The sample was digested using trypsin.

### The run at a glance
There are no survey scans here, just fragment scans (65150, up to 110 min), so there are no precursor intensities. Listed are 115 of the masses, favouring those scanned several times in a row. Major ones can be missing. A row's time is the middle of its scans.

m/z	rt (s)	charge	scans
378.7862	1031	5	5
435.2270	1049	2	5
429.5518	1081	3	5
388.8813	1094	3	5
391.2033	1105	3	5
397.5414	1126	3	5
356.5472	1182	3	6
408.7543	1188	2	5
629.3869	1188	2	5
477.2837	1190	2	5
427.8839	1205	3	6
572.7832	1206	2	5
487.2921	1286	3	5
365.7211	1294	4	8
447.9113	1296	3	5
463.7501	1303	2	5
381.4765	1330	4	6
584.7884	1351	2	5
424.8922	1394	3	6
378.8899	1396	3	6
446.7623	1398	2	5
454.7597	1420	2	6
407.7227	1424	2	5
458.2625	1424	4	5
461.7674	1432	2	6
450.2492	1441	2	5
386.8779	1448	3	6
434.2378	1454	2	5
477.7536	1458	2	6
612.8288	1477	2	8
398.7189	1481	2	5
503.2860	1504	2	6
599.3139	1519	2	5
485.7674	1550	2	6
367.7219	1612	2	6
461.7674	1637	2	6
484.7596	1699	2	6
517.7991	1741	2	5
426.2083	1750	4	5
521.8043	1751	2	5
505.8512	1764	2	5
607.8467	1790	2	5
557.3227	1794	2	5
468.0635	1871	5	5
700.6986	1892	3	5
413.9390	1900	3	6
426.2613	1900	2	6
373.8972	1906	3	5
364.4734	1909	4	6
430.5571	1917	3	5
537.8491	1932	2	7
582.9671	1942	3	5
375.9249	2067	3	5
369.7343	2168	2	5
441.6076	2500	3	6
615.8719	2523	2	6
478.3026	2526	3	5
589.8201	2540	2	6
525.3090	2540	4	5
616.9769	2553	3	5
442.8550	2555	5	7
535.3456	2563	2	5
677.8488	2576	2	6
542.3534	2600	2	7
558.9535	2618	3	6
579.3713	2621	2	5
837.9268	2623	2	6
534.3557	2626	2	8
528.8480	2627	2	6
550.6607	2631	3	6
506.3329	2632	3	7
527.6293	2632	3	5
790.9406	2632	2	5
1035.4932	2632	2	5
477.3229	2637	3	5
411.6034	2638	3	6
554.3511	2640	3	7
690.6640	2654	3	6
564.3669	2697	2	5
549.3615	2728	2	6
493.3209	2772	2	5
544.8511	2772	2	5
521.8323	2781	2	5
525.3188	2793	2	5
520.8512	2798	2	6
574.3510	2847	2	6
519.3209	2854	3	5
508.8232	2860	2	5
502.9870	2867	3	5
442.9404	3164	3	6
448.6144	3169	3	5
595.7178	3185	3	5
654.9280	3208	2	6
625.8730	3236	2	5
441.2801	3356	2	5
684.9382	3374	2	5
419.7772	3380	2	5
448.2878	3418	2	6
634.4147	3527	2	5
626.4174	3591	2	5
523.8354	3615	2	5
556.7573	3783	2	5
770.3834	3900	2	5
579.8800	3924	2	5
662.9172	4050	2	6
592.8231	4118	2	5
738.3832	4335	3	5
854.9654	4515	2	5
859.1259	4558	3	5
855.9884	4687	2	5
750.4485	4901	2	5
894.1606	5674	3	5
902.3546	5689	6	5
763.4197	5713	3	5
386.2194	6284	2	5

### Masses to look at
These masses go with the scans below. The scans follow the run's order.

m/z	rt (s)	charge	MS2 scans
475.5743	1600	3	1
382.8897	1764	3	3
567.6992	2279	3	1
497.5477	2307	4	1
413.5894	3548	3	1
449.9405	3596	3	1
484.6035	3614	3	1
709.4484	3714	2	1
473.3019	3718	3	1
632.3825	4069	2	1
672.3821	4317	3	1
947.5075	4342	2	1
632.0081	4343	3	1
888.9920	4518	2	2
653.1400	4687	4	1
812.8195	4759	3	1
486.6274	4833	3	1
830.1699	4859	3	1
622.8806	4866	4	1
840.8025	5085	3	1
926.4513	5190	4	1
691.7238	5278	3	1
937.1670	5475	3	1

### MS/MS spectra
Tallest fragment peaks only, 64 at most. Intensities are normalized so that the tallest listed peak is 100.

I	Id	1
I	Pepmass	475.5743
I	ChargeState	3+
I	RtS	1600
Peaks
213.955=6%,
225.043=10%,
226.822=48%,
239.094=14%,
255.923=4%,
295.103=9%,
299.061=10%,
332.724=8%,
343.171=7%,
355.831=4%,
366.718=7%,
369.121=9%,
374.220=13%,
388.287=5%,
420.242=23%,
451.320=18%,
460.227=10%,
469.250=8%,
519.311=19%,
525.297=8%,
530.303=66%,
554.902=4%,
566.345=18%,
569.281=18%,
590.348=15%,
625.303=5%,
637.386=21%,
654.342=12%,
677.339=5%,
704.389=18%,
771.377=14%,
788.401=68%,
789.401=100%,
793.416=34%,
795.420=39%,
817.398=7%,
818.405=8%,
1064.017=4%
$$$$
Ions assigned: no assignments
Peptide matches: no peptide assigned

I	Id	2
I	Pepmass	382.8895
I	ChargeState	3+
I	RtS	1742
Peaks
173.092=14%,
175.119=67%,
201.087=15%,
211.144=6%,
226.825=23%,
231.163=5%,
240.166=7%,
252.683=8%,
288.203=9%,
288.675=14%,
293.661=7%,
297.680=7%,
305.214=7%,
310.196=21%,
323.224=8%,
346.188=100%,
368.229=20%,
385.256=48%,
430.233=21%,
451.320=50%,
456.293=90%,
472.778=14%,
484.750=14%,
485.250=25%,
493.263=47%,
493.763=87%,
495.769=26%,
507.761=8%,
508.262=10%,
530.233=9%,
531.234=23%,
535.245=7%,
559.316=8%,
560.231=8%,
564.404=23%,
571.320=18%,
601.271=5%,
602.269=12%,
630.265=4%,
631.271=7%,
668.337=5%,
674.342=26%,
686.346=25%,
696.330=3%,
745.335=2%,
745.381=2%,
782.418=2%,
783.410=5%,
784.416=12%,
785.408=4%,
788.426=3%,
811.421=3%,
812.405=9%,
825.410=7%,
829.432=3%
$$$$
Ions assigned: 175.119 y1, 288.203 y2, 385.256 y3, 456.293 y4, 571.320 y5, 686.346 y6, 231.163 b1²⁺, 288.675 b2²⁺, 346.188 b3²⁺, 430.233 b5²⁺, 368.229 y3-NH3, 668.337 y6-H2O, 559.316 b2-NH3, 674.342 b3-NH3, 745.381 b4-NH3, 211.144 int(PL), 305.214 intact tag
Peptide matches:
* (+304.21)-RDDAPLR [0.99]

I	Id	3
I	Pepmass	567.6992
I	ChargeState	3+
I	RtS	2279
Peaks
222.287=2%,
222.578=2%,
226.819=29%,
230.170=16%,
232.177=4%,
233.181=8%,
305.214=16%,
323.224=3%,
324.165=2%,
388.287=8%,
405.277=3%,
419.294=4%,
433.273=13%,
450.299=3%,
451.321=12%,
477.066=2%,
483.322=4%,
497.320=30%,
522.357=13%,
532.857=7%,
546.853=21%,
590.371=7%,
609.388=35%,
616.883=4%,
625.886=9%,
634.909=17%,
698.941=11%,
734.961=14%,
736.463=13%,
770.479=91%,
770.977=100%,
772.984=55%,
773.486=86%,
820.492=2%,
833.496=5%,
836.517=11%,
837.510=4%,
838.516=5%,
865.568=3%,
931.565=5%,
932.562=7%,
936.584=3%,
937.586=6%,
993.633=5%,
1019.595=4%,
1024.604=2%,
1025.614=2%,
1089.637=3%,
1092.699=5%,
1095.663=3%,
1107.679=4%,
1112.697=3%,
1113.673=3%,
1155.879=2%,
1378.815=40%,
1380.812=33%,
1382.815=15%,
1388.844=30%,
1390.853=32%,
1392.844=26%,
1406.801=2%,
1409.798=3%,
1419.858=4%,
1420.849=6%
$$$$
Ions assigned: 451.321 y1, 522.357 y2, 609.388 y3, 836.517 y5, 634.909 y6²⁺, 433.273 b1, 865.568 b2, 993.633 b3, 497.320 b3²⁺, 1092.699 b4, 546.853 b4²⁺, 590.371 b5²⁺, 625.886 b6²⁺, 616.883 b6-H2O²⁺, 405.277 a1, 305.214 intact tag
Peptide matches:
* (+304.21)-QK(+304.21)QVSAK(+304.21) [0.99]

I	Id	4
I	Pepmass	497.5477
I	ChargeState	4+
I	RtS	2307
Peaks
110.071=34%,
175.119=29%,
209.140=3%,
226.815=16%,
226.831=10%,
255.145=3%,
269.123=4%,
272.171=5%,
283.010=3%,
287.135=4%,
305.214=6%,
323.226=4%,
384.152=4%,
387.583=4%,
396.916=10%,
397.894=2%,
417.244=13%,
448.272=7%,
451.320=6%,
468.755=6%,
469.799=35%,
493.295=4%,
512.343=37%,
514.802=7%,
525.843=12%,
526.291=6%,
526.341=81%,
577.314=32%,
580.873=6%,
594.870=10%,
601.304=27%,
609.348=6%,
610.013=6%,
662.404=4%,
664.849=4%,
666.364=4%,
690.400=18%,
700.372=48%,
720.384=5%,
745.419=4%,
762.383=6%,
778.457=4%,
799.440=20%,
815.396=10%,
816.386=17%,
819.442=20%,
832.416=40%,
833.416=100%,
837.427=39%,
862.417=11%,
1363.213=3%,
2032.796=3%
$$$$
Ions assigned: 175.119 y1, 272.171 y2, 601.304 y5, 700.372 y6, 799.440 y7, 468.755 y8²⁺, 469.799 b4²⁺, 526.341 b5²⁺, 594.870 b6²⁺, 396.916 b6³⁺, 255.145 y2-NH3, 493.295 precursor-NH3⁴⁺, 110.071 imm(H), 305.214 intact tag
Peptide matches:
* (+304.21)-K(+304.21)GSGIHVVSNQPR [0.99]

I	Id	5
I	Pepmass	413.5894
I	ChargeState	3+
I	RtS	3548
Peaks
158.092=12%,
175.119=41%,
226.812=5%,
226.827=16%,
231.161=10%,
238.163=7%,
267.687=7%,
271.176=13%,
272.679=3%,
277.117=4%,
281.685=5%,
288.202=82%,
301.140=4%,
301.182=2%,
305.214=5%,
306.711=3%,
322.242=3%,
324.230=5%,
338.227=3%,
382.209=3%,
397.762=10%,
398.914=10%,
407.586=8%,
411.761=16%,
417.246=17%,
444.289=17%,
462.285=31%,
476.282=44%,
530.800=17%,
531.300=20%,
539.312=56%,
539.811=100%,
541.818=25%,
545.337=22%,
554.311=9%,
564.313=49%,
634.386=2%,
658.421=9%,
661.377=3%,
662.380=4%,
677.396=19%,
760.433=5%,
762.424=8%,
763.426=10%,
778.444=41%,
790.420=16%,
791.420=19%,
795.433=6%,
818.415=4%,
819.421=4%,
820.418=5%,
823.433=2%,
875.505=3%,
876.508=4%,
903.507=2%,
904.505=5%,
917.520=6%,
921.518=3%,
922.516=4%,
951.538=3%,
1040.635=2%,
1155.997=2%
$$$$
Ions assigned: 175.119 y1, 288.202 y2, 417.246 y3, 564.313 y4, 677.396 y5, 778.444 y6, 231.161 b1²⁺, 281.685 b2²⁺, 338.227 b3²⁺, 411.761 b4²⁺, 476.282 b5²⁺, 158.092 y1-NH3, 271.176 y2-NH3, 760.433 y6-H2O, 545.337 b2-NH3, 272.679 b2-H2O²⁺, 658.421 b3-NH3, 407.586 precursor-H2O³⁺, 277.117 int(FE), 305.214 intact tag
Peptide matches:
* (+304.21)-RTIFELR [0.99]

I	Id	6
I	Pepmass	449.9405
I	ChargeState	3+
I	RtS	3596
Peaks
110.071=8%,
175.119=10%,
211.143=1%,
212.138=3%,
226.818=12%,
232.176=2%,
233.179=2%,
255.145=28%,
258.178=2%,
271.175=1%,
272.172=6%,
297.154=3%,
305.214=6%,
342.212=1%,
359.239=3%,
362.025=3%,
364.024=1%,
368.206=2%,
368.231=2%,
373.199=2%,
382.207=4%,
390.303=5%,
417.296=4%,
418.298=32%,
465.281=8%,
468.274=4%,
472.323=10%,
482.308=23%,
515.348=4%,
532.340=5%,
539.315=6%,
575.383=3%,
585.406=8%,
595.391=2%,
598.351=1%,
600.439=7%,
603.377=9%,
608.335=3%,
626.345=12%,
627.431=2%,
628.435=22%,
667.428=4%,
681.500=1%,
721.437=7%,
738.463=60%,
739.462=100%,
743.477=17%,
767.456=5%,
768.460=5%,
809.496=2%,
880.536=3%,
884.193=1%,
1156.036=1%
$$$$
Ions assigned: 175.119 y1, 359.239 y3, 472.323 y4, 585.406 y5, 809.496 y7, 880.536 y8, 468.274 b1, 539.315 b2, 626.345 b3, 382.207 b4²⁺, 271.175 y2-NH3, 342.212 y3-NH3, 608.335 b3-H2O, 373.199 b4-H2O²⁺, 598.351 a3, 110.071 imm(H), 305.214 intact tag
Peptide matches:
* (+304.21)-YASHLIALR [0.99]

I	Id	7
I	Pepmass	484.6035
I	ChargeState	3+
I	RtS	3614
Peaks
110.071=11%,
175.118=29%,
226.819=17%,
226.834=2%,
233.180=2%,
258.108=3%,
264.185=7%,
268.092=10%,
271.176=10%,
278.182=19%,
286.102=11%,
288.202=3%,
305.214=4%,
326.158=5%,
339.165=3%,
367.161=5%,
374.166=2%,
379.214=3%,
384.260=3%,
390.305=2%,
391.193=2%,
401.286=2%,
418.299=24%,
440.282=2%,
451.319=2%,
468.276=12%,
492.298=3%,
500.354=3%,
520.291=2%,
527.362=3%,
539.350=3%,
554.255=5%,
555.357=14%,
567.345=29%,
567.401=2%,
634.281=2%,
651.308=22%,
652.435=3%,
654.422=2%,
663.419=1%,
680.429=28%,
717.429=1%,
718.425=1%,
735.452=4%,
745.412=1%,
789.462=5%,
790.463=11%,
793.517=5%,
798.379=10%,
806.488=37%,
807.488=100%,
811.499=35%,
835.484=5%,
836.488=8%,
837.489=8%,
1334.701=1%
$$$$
Ions assigned: 175.118 y1, 391.193 y3, 554.255 y4, 651.308 y5, 326.158 y5²⁺, 798.379 y6, 418.299 b1, 555.357 b2, 278.182 b2²⁺, 654.422 b3, 374.166 y3-NH3, 634.281 y5-NH3, 390.305 a1, 527.362 a2, 110.071 imm(H), 305.214 intact tag
Peptide matches:
* (+304.21)-LHVFPYSER [0.90]
* (+304.21)-IHVFPYSER [0.05]
Mass alone cannot separate the I and L versions.

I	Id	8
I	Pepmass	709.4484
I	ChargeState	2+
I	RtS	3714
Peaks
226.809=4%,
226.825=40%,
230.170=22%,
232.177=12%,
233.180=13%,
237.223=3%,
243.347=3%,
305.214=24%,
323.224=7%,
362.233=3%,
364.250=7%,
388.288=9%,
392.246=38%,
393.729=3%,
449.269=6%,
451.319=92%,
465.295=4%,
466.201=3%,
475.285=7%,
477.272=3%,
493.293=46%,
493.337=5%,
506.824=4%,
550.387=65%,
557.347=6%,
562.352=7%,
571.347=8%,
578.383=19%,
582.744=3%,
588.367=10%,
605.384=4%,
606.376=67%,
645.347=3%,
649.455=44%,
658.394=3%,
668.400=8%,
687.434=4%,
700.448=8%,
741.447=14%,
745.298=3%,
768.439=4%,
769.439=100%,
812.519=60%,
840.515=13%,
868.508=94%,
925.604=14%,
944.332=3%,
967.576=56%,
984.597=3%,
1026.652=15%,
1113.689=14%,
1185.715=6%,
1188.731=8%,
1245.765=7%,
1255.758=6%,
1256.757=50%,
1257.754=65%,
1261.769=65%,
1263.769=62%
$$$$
Ions assigned: 451.319 y1, 550.387 y2, 649.455 y3, 812.519 y4, 925.604 y5, 1026.652 y6, 392.246 b1, 493.293 b2, 606.376 b3, 769.439 b4, 868.508 b5, 967.576 b6, 475.285 b2-H2O, 588.367 b3-H2O, 364.250 a1, 465.295 a2, 578.383 a3, 741.447 a4, 840.515 a5, 700.448 precursor-H2O²⁺, 477.272 int(TIYV), 305.214 intact tag
Peptide matches:
* (+304.21)-STIYVVK(+304.21) [0.99]

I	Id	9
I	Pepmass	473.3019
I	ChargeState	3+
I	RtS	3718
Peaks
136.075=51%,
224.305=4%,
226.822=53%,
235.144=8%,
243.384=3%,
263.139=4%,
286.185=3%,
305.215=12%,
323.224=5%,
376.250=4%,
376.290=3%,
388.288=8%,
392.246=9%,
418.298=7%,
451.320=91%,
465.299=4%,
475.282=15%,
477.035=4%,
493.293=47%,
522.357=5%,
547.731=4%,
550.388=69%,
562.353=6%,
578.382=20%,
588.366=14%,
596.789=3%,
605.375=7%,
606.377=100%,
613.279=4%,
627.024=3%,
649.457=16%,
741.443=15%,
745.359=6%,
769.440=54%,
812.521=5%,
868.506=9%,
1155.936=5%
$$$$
The same neutral mass as scan 8, at another charge and at about the same time. The peaks in common include scan 8's b2, b3, b4, b5, y1, y2, y3 and y4.
Ions assigned: 451.320 y1, 550.388 y2, 649.457 y3, 812.521 y4, 392.246 b1, 493.293 b2, 606.377 b3, 769.440 b4, 868.506 b5, 475.282 b2-H2O, 588.366 b3-H2O, 465.299 a2, 578.382 a3, 741.443 a4, 235.144 int(YV-CO), 263.139 int(YV), 136.075 imm(Y), 305.215 intact tag
Peptide matches:
* (+304.21)-STIYVVK(+304.21) [0.99]

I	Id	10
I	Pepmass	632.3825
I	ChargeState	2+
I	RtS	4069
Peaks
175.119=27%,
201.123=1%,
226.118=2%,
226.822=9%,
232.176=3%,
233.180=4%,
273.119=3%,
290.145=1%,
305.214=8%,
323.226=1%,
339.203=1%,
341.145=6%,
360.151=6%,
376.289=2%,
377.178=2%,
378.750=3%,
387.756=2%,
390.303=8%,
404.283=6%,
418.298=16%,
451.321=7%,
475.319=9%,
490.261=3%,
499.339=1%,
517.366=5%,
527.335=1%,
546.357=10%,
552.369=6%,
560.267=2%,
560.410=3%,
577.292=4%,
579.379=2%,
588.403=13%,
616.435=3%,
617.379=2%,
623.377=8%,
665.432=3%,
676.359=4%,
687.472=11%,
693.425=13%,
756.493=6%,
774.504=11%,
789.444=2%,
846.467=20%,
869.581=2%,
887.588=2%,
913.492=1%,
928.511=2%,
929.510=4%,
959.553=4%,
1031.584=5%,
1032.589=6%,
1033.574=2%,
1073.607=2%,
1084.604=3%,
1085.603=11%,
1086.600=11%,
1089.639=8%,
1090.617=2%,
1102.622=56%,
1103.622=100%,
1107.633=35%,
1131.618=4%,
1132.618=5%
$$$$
Ions assigned: 175.119 y1, 290.145 y2, 377.178 y3, 490.261 y4, 577.292 y5, 676.359 y6, 789.444 y7, 846.467 y8, 418.298 b1, 475.319 b2, 588.403 b3, 687.472 b4, 774.504 b5, 887.588 b6, 1089.639 b8, 273.119 y2-NH3, 360.151 y3-NH3, 560.267 y5-NH3, 756.493 b5-H2O, 869.581 b6-H2O, 390.303 a1, 560.410 a3, 623.377 precursor-H2O²⁺, 305.214 intact tag
Peptide matches:
* (+304.21)-IGLVSISDR [0.99]

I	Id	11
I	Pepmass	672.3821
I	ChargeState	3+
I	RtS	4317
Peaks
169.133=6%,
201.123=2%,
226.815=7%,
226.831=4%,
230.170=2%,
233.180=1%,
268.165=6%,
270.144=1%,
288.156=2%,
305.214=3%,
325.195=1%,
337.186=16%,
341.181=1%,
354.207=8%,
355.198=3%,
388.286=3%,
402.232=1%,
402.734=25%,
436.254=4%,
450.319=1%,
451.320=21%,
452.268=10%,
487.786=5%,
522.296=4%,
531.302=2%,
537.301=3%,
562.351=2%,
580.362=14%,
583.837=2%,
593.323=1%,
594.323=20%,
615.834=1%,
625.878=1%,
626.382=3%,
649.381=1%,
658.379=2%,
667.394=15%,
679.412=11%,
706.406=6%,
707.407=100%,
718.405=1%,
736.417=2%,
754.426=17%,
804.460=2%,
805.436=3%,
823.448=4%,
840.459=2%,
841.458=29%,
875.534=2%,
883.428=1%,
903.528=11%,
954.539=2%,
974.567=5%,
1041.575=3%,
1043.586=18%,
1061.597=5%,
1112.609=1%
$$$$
Ions assigned: 451.320 y1, 580.362 y2, 667.394 y3, 754.426 y4, 841.458 y5, 954.539 y6, 1041.575 y7, 1112.609 y8, 436.254 b1, 537.301 b2, 594.323 b3, 707.407 b4, 804.460 b5, 903.528 b6, 974.567 b7, 1061.597 b8, 562.351 y2-H2O, 649.381 y3-H2O, 325.195 y3-H2O²⁺, 736.417 y4-H2O, 823.448 y5-H2O, 1043.586 b8-H2O, 679.412 a4, 875.534 a6, 201.123 int(SI), 268.165 int(GLP), 270.144 int(SIS-H2O), 288.156 int(SIS), 355.198 int(PVAS), 305.214 intact tag
Peptide matches:
* (+304.21)-MTGLPVASISSSEK(+304.21) [0.99]

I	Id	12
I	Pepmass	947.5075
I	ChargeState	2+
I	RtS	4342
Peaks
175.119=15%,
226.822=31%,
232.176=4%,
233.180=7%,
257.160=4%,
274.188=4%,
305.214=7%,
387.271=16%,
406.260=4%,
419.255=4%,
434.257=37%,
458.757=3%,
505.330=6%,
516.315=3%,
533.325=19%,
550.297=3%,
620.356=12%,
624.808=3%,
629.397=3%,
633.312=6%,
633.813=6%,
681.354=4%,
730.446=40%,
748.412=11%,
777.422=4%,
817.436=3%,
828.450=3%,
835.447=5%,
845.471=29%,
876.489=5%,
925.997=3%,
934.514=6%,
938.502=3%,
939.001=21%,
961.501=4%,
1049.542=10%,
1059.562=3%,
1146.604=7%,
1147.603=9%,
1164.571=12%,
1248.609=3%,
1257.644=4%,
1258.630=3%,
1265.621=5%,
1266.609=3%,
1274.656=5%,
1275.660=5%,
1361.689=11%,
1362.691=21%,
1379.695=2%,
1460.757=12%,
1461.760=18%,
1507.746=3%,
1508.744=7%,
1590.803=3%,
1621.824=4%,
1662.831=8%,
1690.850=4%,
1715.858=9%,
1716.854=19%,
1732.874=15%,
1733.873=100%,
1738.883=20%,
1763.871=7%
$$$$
Ions assigned: 175.119 y1, 274.188 y2, 387.271 y3, 516.315 y4, 629.397 y5, 730.446 y6, 845.471 y7, 1059.562 y9, 1146.604 y10, 1274.656 y11, 1361.689 y12, 681.354 y12²⁺, 1460.757 y13, 434.257 b1, 533.325 b2, 620.356 b3, 748.412 b4, 835.447 b5, 934.514 b6, 1049.542 b7, 1164.571 b8, 1265.621 b9, 1507.746 b11, 257.160 y2-NH3, 828.450 y7-NH3, 817.436 b5-H2O, 406.260 a1, 505.330 a2, 938.502 precursor-H2O²⁺, 939.001 precursor-NH3²⁺, 305.214 intact tag, 1147.603 y10 isotope, 1275.660 y11 isotope, 1461.760 y13 isotope
Peptide matches:
* (+304.21)-EVSQSVDDTIELVR [0.99]

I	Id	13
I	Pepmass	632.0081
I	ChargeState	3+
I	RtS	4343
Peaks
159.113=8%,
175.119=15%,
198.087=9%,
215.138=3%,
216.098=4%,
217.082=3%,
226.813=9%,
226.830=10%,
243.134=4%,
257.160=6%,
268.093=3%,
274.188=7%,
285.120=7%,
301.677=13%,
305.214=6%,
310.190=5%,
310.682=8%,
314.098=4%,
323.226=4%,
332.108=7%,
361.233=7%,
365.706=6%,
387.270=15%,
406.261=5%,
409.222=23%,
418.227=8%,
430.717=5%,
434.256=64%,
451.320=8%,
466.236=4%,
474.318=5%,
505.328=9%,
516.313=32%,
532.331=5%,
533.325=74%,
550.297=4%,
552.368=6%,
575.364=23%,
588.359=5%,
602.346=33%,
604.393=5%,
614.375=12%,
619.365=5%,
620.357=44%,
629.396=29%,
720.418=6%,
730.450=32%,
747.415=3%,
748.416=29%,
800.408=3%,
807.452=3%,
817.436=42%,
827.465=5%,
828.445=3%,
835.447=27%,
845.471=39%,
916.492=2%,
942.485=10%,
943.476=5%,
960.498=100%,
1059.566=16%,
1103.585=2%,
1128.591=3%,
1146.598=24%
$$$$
Same neutral mass as scan 12, in a different charge state and at about the same time. Shared peaks include that scan's y2, y3, y4, y5, y6, y7, y9 and y10.
Ions assigned: 175.119 y1, 274.188 y2, 387.270 y3, 516.313 y4, 629.396 y5, 730.450 y6, 845.471 y7, 960.498 y8, 1059.566 y9, 1146.598 y10, 434.256 b1, 533.325 b2, 620.357 b3, 748.416 b4, 835.447 b5, 257.160 y2-NH3, 827.465 y7-H2O, 828.445 y7-NH3, 942.485 y8-H2O, 943.476 y8-NH3, 1128.591 y10-H2O, 602.346 b3-H2O, 817.436 b5-H2O, 406.261 a1, 505.328 a2, 720.418 a4, 807.452 a5, 198.087 int(SQ-H2O), 215.138 int(TI), 216.098 int(SQ), 217.082 int(DT), 243.134 int(IE), 314.098 int(DDT-H2O), 332.108 int(DDT), 305.214 intact tag
Peptide matches:
* (+304.21)-EVSQSVDDTIELVR [0.99]

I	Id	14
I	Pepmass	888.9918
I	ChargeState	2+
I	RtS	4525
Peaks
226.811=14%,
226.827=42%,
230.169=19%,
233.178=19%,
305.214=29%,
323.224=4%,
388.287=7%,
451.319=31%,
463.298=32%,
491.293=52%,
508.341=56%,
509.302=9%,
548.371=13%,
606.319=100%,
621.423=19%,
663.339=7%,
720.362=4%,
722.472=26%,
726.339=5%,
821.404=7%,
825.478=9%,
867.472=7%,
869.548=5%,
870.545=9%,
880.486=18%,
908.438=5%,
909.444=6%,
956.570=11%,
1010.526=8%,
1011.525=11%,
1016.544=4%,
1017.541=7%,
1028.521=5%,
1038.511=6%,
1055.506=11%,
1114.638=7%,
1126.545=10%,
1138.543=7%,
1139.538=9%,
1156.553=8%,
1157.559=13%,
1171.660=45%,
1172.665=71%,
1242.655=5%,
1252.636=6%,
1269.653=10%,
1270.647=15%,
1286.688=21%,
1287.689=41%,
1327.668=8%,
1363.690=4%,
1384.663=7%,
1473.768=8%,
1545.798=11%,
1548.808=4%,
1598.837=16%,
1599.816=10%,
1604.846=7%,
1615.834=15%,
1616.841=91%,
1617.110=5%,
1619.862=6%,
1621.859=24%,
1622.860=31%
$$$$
Ions assigned: 451.319 y1, 508.341 y2, 621.423 y3, 722.472 y4, 869.548 y5, 956.570 y6, 1114.638 y8, 1171.660 y9, 1286.688 y10, 491.293 b1, 606.319 b2, 663.339 b3, 720.362 b4, 821.404 b5, 908.438 b6, 1055.506 b7, 1156.553 b8, 1138.543 b8-H2O, 1139.538 b8-NH3, 463.298 a1, 305.214 intact tag, 909.444 b6 isotope
Peptide matches:
* (+304.21)-WN(+0.98)GGTSFTLGK(+304.21) [0.99]

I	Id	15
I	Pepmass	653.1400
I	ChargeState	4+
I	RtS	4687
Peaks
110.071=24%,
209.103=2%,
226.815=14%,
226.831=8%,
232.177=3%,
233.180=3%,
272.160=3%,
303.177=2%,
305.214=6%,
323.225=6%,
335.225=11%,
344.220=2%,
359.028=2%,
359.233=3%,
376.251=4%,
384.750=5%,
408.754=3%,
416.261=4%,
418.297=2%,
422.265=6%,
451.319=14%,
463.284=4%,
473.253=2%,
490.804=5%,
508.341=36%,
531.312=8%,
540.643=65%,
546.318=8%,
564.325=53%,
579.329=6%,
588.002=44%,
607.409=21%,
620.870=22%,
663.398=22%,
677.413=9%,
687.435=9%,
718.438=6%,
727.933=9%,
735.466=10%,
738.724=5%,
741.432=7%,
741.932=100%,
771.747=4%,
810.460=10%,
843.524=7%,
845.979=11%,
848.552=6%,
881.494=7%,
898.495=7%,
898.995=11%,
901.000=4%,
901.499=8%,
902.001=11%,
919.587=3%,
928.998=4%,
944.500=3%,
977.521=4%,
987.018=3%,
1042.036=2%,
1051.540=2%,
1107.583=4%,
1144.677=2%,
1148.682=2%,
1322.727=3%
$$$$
Ions assigned: 451.319 y1, 508.341 y2, 607.409 y3, 735.466 y4, 848.552 y5, 919.587 y6, 418.297 b1, 408.754 b4²⁺, 620.870 b8²⁺, 677.413 b9²⁺, 741.932 b10²⁺, 810.460 b11²⁺, 540.643 b11³⁺, 845.979 b12²⁺, 564.325 b12³⁺, 881.494 b13²⁺, 588.002 b13³⁺, 718.438 y4-NH3, 416.261 y5-NH3²⁺, 209.103 int(HA), 110.071 imm(H), 305.214 intact tag
Peptide matches:
* (+304.21)-IQNRPLVDLEHAALQVGK(+304.21) [0.99]

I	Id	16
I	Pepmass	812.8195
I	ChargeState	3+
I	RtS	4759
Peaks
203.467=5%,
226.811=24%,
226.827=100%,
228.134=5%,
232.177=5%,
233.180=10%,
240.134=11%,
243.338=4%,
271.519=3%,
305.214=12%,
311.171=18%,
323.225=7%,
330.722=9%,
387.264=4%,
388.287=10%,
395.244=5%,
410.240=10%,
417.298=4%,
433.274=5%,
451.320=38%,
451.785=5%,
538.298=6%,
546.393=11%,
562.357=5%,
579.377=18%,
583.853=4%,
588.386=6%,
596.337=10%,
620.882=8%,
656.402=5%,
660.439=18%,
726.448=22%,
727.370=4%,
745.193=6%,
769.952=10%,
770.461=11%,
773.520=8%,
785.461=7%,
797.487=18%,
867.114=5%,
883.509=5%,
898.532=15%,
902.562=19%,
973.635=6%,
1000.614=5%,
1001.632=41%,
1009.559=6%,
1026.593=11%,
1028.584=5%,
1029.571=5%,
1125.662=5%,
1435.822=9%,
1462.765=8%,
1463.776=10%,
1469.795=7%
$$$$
Ions assigned: 451.320 y1, 579.377 y2, 726.448 y3, 797.487 y4, 898.532 y5, 1026.593 y6, 1125.662 y7, 1435.822 y11, 546.393 b2, 660.439 b3, 330.722 b3²⁺, 773.520 b4, 387.264 b4²⁺, 902.562 b5, 451.785 b5²⁺, 1001.632 b6, 620.882 b9²⁺, 656.402 b10²⁺, 562.357 y2-NH3, 1009.559 y6-NH3, 973.635 a6, 228.134 int(LN), 240.134 int(PAA), 311.171 int(PAAA), 410.240 int(PAAAV), 538.298 int(PAAAVQ), 305.214 intact tag
Peptide matches:
* K(+304.21)LNIEVPAAAVQTAFQK(+304.21) [0.75]
* (+304.21)-KLNIEVPAAAVQTAFQK(+304.21) [0.20]
The fragments leave the site open.

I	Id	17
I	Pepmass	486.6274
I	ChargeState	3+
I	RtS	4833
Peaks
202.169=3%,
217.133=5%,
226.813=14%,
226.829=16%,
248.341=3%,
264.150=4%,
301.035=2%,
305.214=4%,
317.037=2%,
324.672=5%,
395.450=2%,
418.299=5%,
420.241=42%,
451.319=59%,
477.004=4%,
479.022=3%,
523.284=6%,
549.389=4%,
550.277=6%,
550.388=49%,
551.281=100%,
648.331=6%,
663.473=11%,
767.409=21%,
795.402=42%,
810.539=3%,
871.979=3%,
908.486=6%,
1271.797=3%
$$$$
Ions assigned: 451.319 y1, 550.388 y2, 663.473 y3, 810.539 y4, 420.241 b1, 551.281 b2, 648.331 b3, 795.402 b4, 908.486 b5, 523.284 a2, 767.409 a4, 305.214 intact tag
Peptide matches:
* (+304.21)-DMPFLVK(+304.21) [0.99]

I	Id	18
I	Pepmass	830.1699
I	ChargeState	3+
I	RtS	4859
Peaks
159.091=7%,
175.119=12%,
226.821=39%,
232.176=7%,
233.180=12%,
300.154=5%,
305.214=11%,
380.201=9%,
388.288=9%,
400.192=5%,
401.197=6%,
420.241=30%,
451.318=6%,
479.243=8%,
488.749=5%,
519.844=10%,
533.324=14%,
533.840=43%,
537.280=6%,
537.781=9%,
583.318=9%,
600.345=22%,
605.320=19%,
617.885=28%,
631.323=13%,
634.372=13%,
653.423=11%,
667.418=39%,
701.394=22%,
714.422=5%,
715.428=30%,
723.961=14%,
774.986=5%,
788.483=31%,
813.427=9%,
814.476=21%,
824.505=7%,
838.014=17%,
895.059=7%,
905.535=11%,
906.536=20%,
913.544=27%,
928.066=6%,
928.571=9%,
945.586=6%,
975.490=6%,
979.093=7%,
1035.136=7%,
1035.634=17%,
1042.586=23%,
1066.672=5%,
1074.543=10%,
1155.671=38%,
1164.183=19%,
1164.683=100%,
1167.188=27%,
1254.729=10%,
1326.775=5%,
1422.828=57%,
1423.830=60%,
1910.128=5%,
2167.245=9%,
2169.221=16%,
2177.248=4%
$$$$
Ions assigned: 175.119 y1, 600.345 y5, 701.394 y6, 814.476 y7, 913.544 y8, 1042.586 y9, 1155.671 y10, 1254.729 y11, 1422.828 y13, 928.066 y14²⁺, 1035.136 y16²⁺, 420.241 b1, 533.324 b2, 634.372 b3, 1066.672 b4, 533.840 b4²⁺, 617.885 b6²⁺, 667.418 b7²⁺, 723.961 b8²⁺, 788.483 b9²⁺, 838.014 b10²⁺, 583.318 y5-NH3, 300.154 int(TPT), 305.214 intact tag, 928.571 y14²⁺ isotope, 1423.830 y13 isotope
Peptide matches:
* (+304.21)-DLTK(+304.21)PAVLEVITPTQVR [0.99]

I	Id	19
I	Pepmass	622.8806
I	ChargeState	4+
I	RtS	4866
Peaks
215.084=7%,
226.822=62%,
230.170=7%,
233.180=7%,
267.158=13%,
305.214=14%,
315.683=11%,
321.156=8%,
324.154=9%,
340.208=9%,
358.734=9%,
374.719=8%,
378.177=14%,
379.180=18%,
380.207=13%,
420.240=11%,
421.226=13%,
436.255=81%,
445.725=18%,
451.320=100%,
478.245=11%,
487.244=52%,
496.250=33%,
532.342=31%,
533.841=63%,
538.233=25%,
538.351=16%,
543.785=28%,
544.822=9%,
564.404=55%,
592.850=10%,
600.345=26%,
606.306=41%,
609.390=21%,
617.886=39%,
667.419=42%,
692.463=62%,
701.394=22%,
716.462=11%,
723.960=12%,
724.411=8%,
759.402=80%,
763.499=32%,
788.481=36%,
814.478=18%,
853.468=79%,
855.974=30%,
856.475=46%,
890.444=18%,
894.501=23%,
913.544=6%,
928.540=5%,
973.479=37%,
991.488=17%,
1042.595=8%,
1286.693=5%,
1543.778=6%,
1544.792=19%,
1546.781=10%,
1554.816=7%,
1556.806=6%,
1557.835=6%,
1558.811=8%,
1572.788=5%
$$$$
Same neutral mass as scan 18, in a different charge state and at about the same time. The peaks in common include scan 18's b7²⁺, b8²⁺, b9²⁺, y5, y6, y7, y8 and y9.
Ions assigned: 600.345 y5, 701.394 y6, 814.478 y7, 913.544 y8, 1042.595 y9, 420.240 b1, 533.841 b4²⁺, 617.886 b6²⁺, 667.419 b7²⁺, 723.960 b8²⁺, 788.481 b9²⁺, 305.214 intact tag
Peptide matches:
* (+304.21)-DLTK(+304.21)PAVLEVITPTQVR [0.99]
Probably mixed in: (+304.21)-MPPEMTLAGAIK(+304.21), charge 3, m/z 623.03; its peaks: 451.320 y1, 564.404 y2, 692.463 y4, 759.402 b4, 763.499 y5, 890.444 b5, 991.488 b6

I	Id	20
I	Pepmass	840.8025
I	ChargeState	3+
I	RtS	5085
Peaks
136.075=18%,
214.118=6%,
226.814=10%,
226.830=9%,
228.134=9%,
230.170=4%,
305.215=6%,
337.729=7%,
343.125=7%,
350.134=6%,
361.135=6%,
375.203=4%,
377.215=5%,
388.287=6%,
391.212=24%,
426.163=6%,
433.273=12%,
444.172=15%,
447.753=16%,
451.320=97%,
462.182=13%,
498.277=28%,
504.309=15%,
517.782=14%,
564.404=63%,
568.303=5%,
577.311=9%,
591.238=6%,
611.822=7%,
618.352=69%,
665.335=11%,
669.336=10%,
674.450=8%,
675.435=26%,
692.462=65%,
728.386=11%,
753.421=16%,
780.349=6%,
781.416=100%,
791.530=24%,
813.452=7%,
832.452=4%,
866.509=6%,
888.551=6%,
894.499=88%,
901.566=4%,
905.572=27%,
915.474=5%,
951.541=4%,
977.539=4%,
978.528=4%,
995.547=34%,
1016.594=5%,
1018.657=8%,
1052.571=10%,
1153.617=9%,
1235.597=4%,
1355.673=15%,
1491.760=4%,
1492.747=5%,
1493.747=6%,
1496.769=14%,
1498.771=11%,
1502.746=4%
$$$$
Ions assigned: 451.320 y1, 564.404 y2, 692.462 y3, 791.530 y4, 905.572 y5, 1018.657 y6, 433.273 b2, 504.309 b3, 618.352 b4, 781.416 b5, 894.499 b6, 995.547 b7, 1052.571 b8, 1153.617 b9, 1355.673 b11, 1502.746 b12, 674.450 y3-H2O, 675.435 y3-NH3, 888.551 y5-NH3, 977.539 b7-H2O, 978.528 b7-NH3, 753.421 a5, 866.509 a6, 214.118 int(NV), 228.134 int(LN), 350.134 int(SDF), 361.135 int(GTSD), 375.203 int(FLN), 136.075 imm(Y), 305.215 intact tag
Peptide matches:
* (+304.21)-GAANYITGTSDFLNVQIK(+304.21) [0.99]

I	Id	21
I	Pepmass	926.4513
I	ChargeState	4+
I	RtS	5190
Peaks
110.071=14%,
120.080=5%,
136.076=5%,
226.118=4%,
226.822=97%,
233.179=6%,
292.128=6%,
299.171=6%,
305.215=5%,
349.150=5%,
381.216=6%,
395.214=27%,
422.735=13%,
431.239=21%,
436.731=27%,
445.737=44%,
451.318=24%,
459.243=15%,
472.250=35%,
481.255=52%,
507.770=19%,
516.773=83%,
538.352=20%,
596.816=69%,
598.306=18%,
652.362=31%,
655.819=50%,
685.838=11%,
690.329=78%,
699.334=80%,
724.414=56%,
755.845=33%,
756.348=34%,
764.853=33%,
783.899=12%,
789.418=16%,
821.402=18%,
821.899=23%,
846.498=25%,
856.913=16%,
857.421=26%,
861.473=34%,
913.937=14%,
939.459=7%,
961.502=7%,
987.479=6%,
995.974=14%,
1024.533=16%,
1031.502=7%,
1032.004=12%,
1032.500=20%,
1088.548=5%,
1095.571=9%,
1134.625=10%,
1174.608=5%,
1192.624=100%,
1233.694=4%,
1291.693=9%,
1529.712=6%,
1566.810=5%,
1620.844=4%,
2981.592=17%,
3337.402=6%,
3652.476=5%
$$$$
Ions assigned: 451.318 y1, 538.352 y2, 724.414 y4, 861.473 y5, 431.239 y5²⁺, 1024.533 y6, 1095.571 y7, 1192.624 y8, 596.816 y8²⁺, 1291.693 y9, 783.899 y12²⁺, 995.974 y15²⁺, 1031.502 y16²⁺, 652.362 b3, 789.418 b4, 395.214 b4²⁺, 445.737 b5²⁺, 961.502 b6, 481.255 b6²⁺, 516.773 b7²⁺, 598.306 b8²⁺, 655.819 b9²⁺, 699.334 b10²⁺, 764.853 b11²⁺, 821.402 b12²⁺, 856.913 b13²⁺, 913.937 b14²⁺, 1174.608 y8-H2O, 436.731 b5-H2O²⁺, 472.250 b6-H2O²⁺, 507.770 b7-H2O²⁺, 690.329 b10-H2O²⁺, 755.845 b11-H2O²⁺, 292.128 int(FGS), 299.171 int(IAN), 349.150 int(ANY), 110.071 imm(H), 120.080 imm(F), 136.076 imm(Y), 305.215 intact tag, 756.348 b11-H2O²⁺ isotope, 821.899 b12²⁺ isotope, 857.421 b13²⁺ isotope, 1032.004 y16²⁺ isotope, 1032.500 y16²⁺ 2nd isotope
Peptide matches:
* (+304.21)-AFEHTAAYDSMIANYFGSMVPAYHGESK(+304.21) [0.99]

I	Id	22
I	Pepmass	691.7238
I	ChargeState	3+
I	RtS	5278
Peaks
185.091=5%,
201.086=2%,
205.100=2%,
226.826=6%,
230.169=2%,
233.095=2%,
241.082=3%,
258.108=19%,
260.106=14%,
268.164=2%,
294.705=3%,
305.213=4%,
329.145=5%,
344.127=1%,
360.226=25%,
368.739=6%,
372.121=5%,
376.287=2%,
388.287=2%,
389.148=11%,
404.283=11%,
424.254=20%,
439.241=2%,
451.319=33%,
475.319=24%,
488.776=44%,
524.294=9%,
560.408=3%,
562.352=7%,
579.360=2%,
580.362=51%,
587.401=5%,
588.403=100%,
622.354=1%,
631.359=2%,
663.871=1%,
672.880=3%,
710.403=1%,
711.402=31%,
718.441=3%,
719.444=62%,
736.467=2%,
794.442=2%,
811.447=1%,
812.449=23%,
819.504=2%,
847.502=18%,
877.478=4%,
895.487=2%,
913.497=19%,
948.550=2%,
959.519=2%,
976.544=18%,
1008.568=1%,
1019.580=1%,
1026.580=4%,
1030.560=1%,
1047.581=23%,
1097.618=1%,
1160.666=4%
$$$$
Ions assigned: 451.319 y1, 580.362 y2, 711.402 y3, 812.449 y4, 913.497 y5, 1026.580 y6, 1097.618 y7, 404.283 b1, 475.319 b2, 588.403 b3, 719.444 b4, 847.502 b5, 976.544 b6, 1047.581 b7, 1160.666 b8, 562.352 y2-H2O, 794.442 y4-H2O, 895.487 y5-H2O, 1008.568 y6-H2O, 959.519 b6-NH3, 1030.560 b7-NH3, 376.287 a1, 560.408 a3, 819.504 a5, 948.550 a6, 1019.580 a7, 201.086 int(EA), 205.100 int(TM-CO), 233.095 int(TM), 258.108 int(QE), 260.106 int(MQ), 329.145 int(QEA), 389.148 int(MQE), 305.213 intact tag
Peptide matches:
* (+304.21)-VAIMQEALTTMEK(+304.21) [0.99]

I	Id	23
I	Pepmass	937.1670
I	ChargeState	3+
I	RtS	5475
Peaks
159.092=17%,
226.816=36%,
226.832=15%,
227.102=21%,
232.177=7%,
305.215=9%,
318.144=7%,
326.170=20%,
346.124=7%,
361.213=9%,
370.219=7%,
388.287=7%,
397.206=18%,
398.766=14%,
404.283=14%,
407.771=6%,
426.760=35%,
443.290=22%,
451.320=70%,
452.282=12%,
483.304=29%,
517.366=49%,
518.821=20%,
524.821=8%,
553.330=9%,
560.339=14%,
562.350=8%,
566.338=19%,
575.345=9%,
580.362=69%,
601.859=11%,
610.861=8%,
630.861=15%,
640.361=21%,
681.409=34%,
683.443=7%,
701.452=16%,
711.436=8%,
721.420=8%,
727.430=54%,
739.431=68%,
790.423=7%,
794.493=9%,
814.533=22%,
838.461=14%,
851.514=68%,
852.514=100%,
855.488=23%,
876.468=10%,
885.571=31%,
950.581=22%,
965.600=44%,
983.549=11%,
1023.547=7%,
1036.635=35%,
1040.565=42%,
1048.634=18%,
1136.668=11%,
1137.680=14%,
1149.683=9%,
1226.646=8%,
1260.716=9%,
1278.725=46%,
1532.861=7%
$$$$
Ions assigned: 451.320 y1, 580.362 y2, 727.430 y3, 855.488 y4, 983.549 y5, 1040.565 y6, 1226.646 y7, 452.282 b1, 553.330 b2, 640.361 b3, 739.431 b4, 852.514 b5, 965.600 b6, 1036.635 b7, 1137.680 b8, 562.350 y2-H2O, 838.461 y4-NH3, 1023.547 y6-NH3, 721.420 b4-H2O, 711.436 a4, 346.124 int(TED), 159.092 imm(W), 305.215 intact tag
Peptide matches:
* (+304.21)-FTSVILATTEDTWGQQFEK(+304.21) [0.99]
Probably mixed in: (+304.21)-VIPSIAYTEPEVAWVGLTEK(+304.21), charge 3, m/z 937.53; its peaks: 517.366 b2, 681.409 y3, 701.452 b4, 794.493 y4, 814.533 b5, 851.514 y5, 885.571 b6, 950.581 y6, 1048.634 b7, 1136.668 y7, 1149.683 b8, 1278.725 b9, 1532.861 y11

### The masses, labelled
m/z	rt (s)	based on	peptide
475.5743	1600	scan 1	not assigned
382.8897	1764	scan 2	(+304.21)-RDDAPLR
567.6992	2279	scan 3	(+304.21)-QK(+304.21)QVSAK(+304.21)
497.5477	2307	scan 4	(+304.21)-K(+304.21)GSGIHVVSNQPR
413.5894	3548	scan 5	(+304.21)-RTIFELR
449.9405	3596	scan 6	(+304.21)-YASHLIALR
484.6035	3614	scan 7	(+304.21)-LHVFPYSER
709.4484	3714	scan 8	(+304.21)-STIYVVK(+304.21)
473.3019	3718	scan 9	(+304.21)-STIYVVK(+304.21)
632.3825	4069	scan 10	(+304.21)-IGLVSISDR
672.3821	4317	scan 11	(+304.21)-MTGLPVASISSSEK(+304.21)
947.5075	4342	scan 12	(+304.21)-EVSQSVDDTIELVR
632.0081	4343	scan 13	(+304.21)-EVSQSVDDTIELVR
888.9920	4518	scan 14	(+304.21)-WN(+0.98)GGTSFTLGK(+304.21)
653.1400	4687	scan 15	(+304.21)-IQNRPLVDLEHAALQVGK(+304.21)
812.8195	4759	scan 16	K(+304.21)LNIEVPAAAVQTAFQK(+304.21) (site uncertain)
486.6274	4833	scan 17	(+304.21)-DMPFLVK(+304.21)
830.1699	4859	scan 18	(+304.21)-DLTK(+304.21)PAVLEVITPTQVR
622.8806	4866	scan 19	(+304.21)-DLTK(+304.21)PAVLEVITPTQVR
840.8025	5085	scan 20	(+304.21)-GAANYITGTSDFLNVQIK(+304.21)
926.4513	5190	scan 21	(+304.21)-AFEHTAAYDSMIANYFGSMVPAYHGESK(+304.21)
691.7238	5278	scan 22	(+304.21)-VAIMQEALTTMEK(+304.21)
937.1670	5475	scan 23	(+304.21)-FTSVILATTEDTWGQQFEK(+304.21)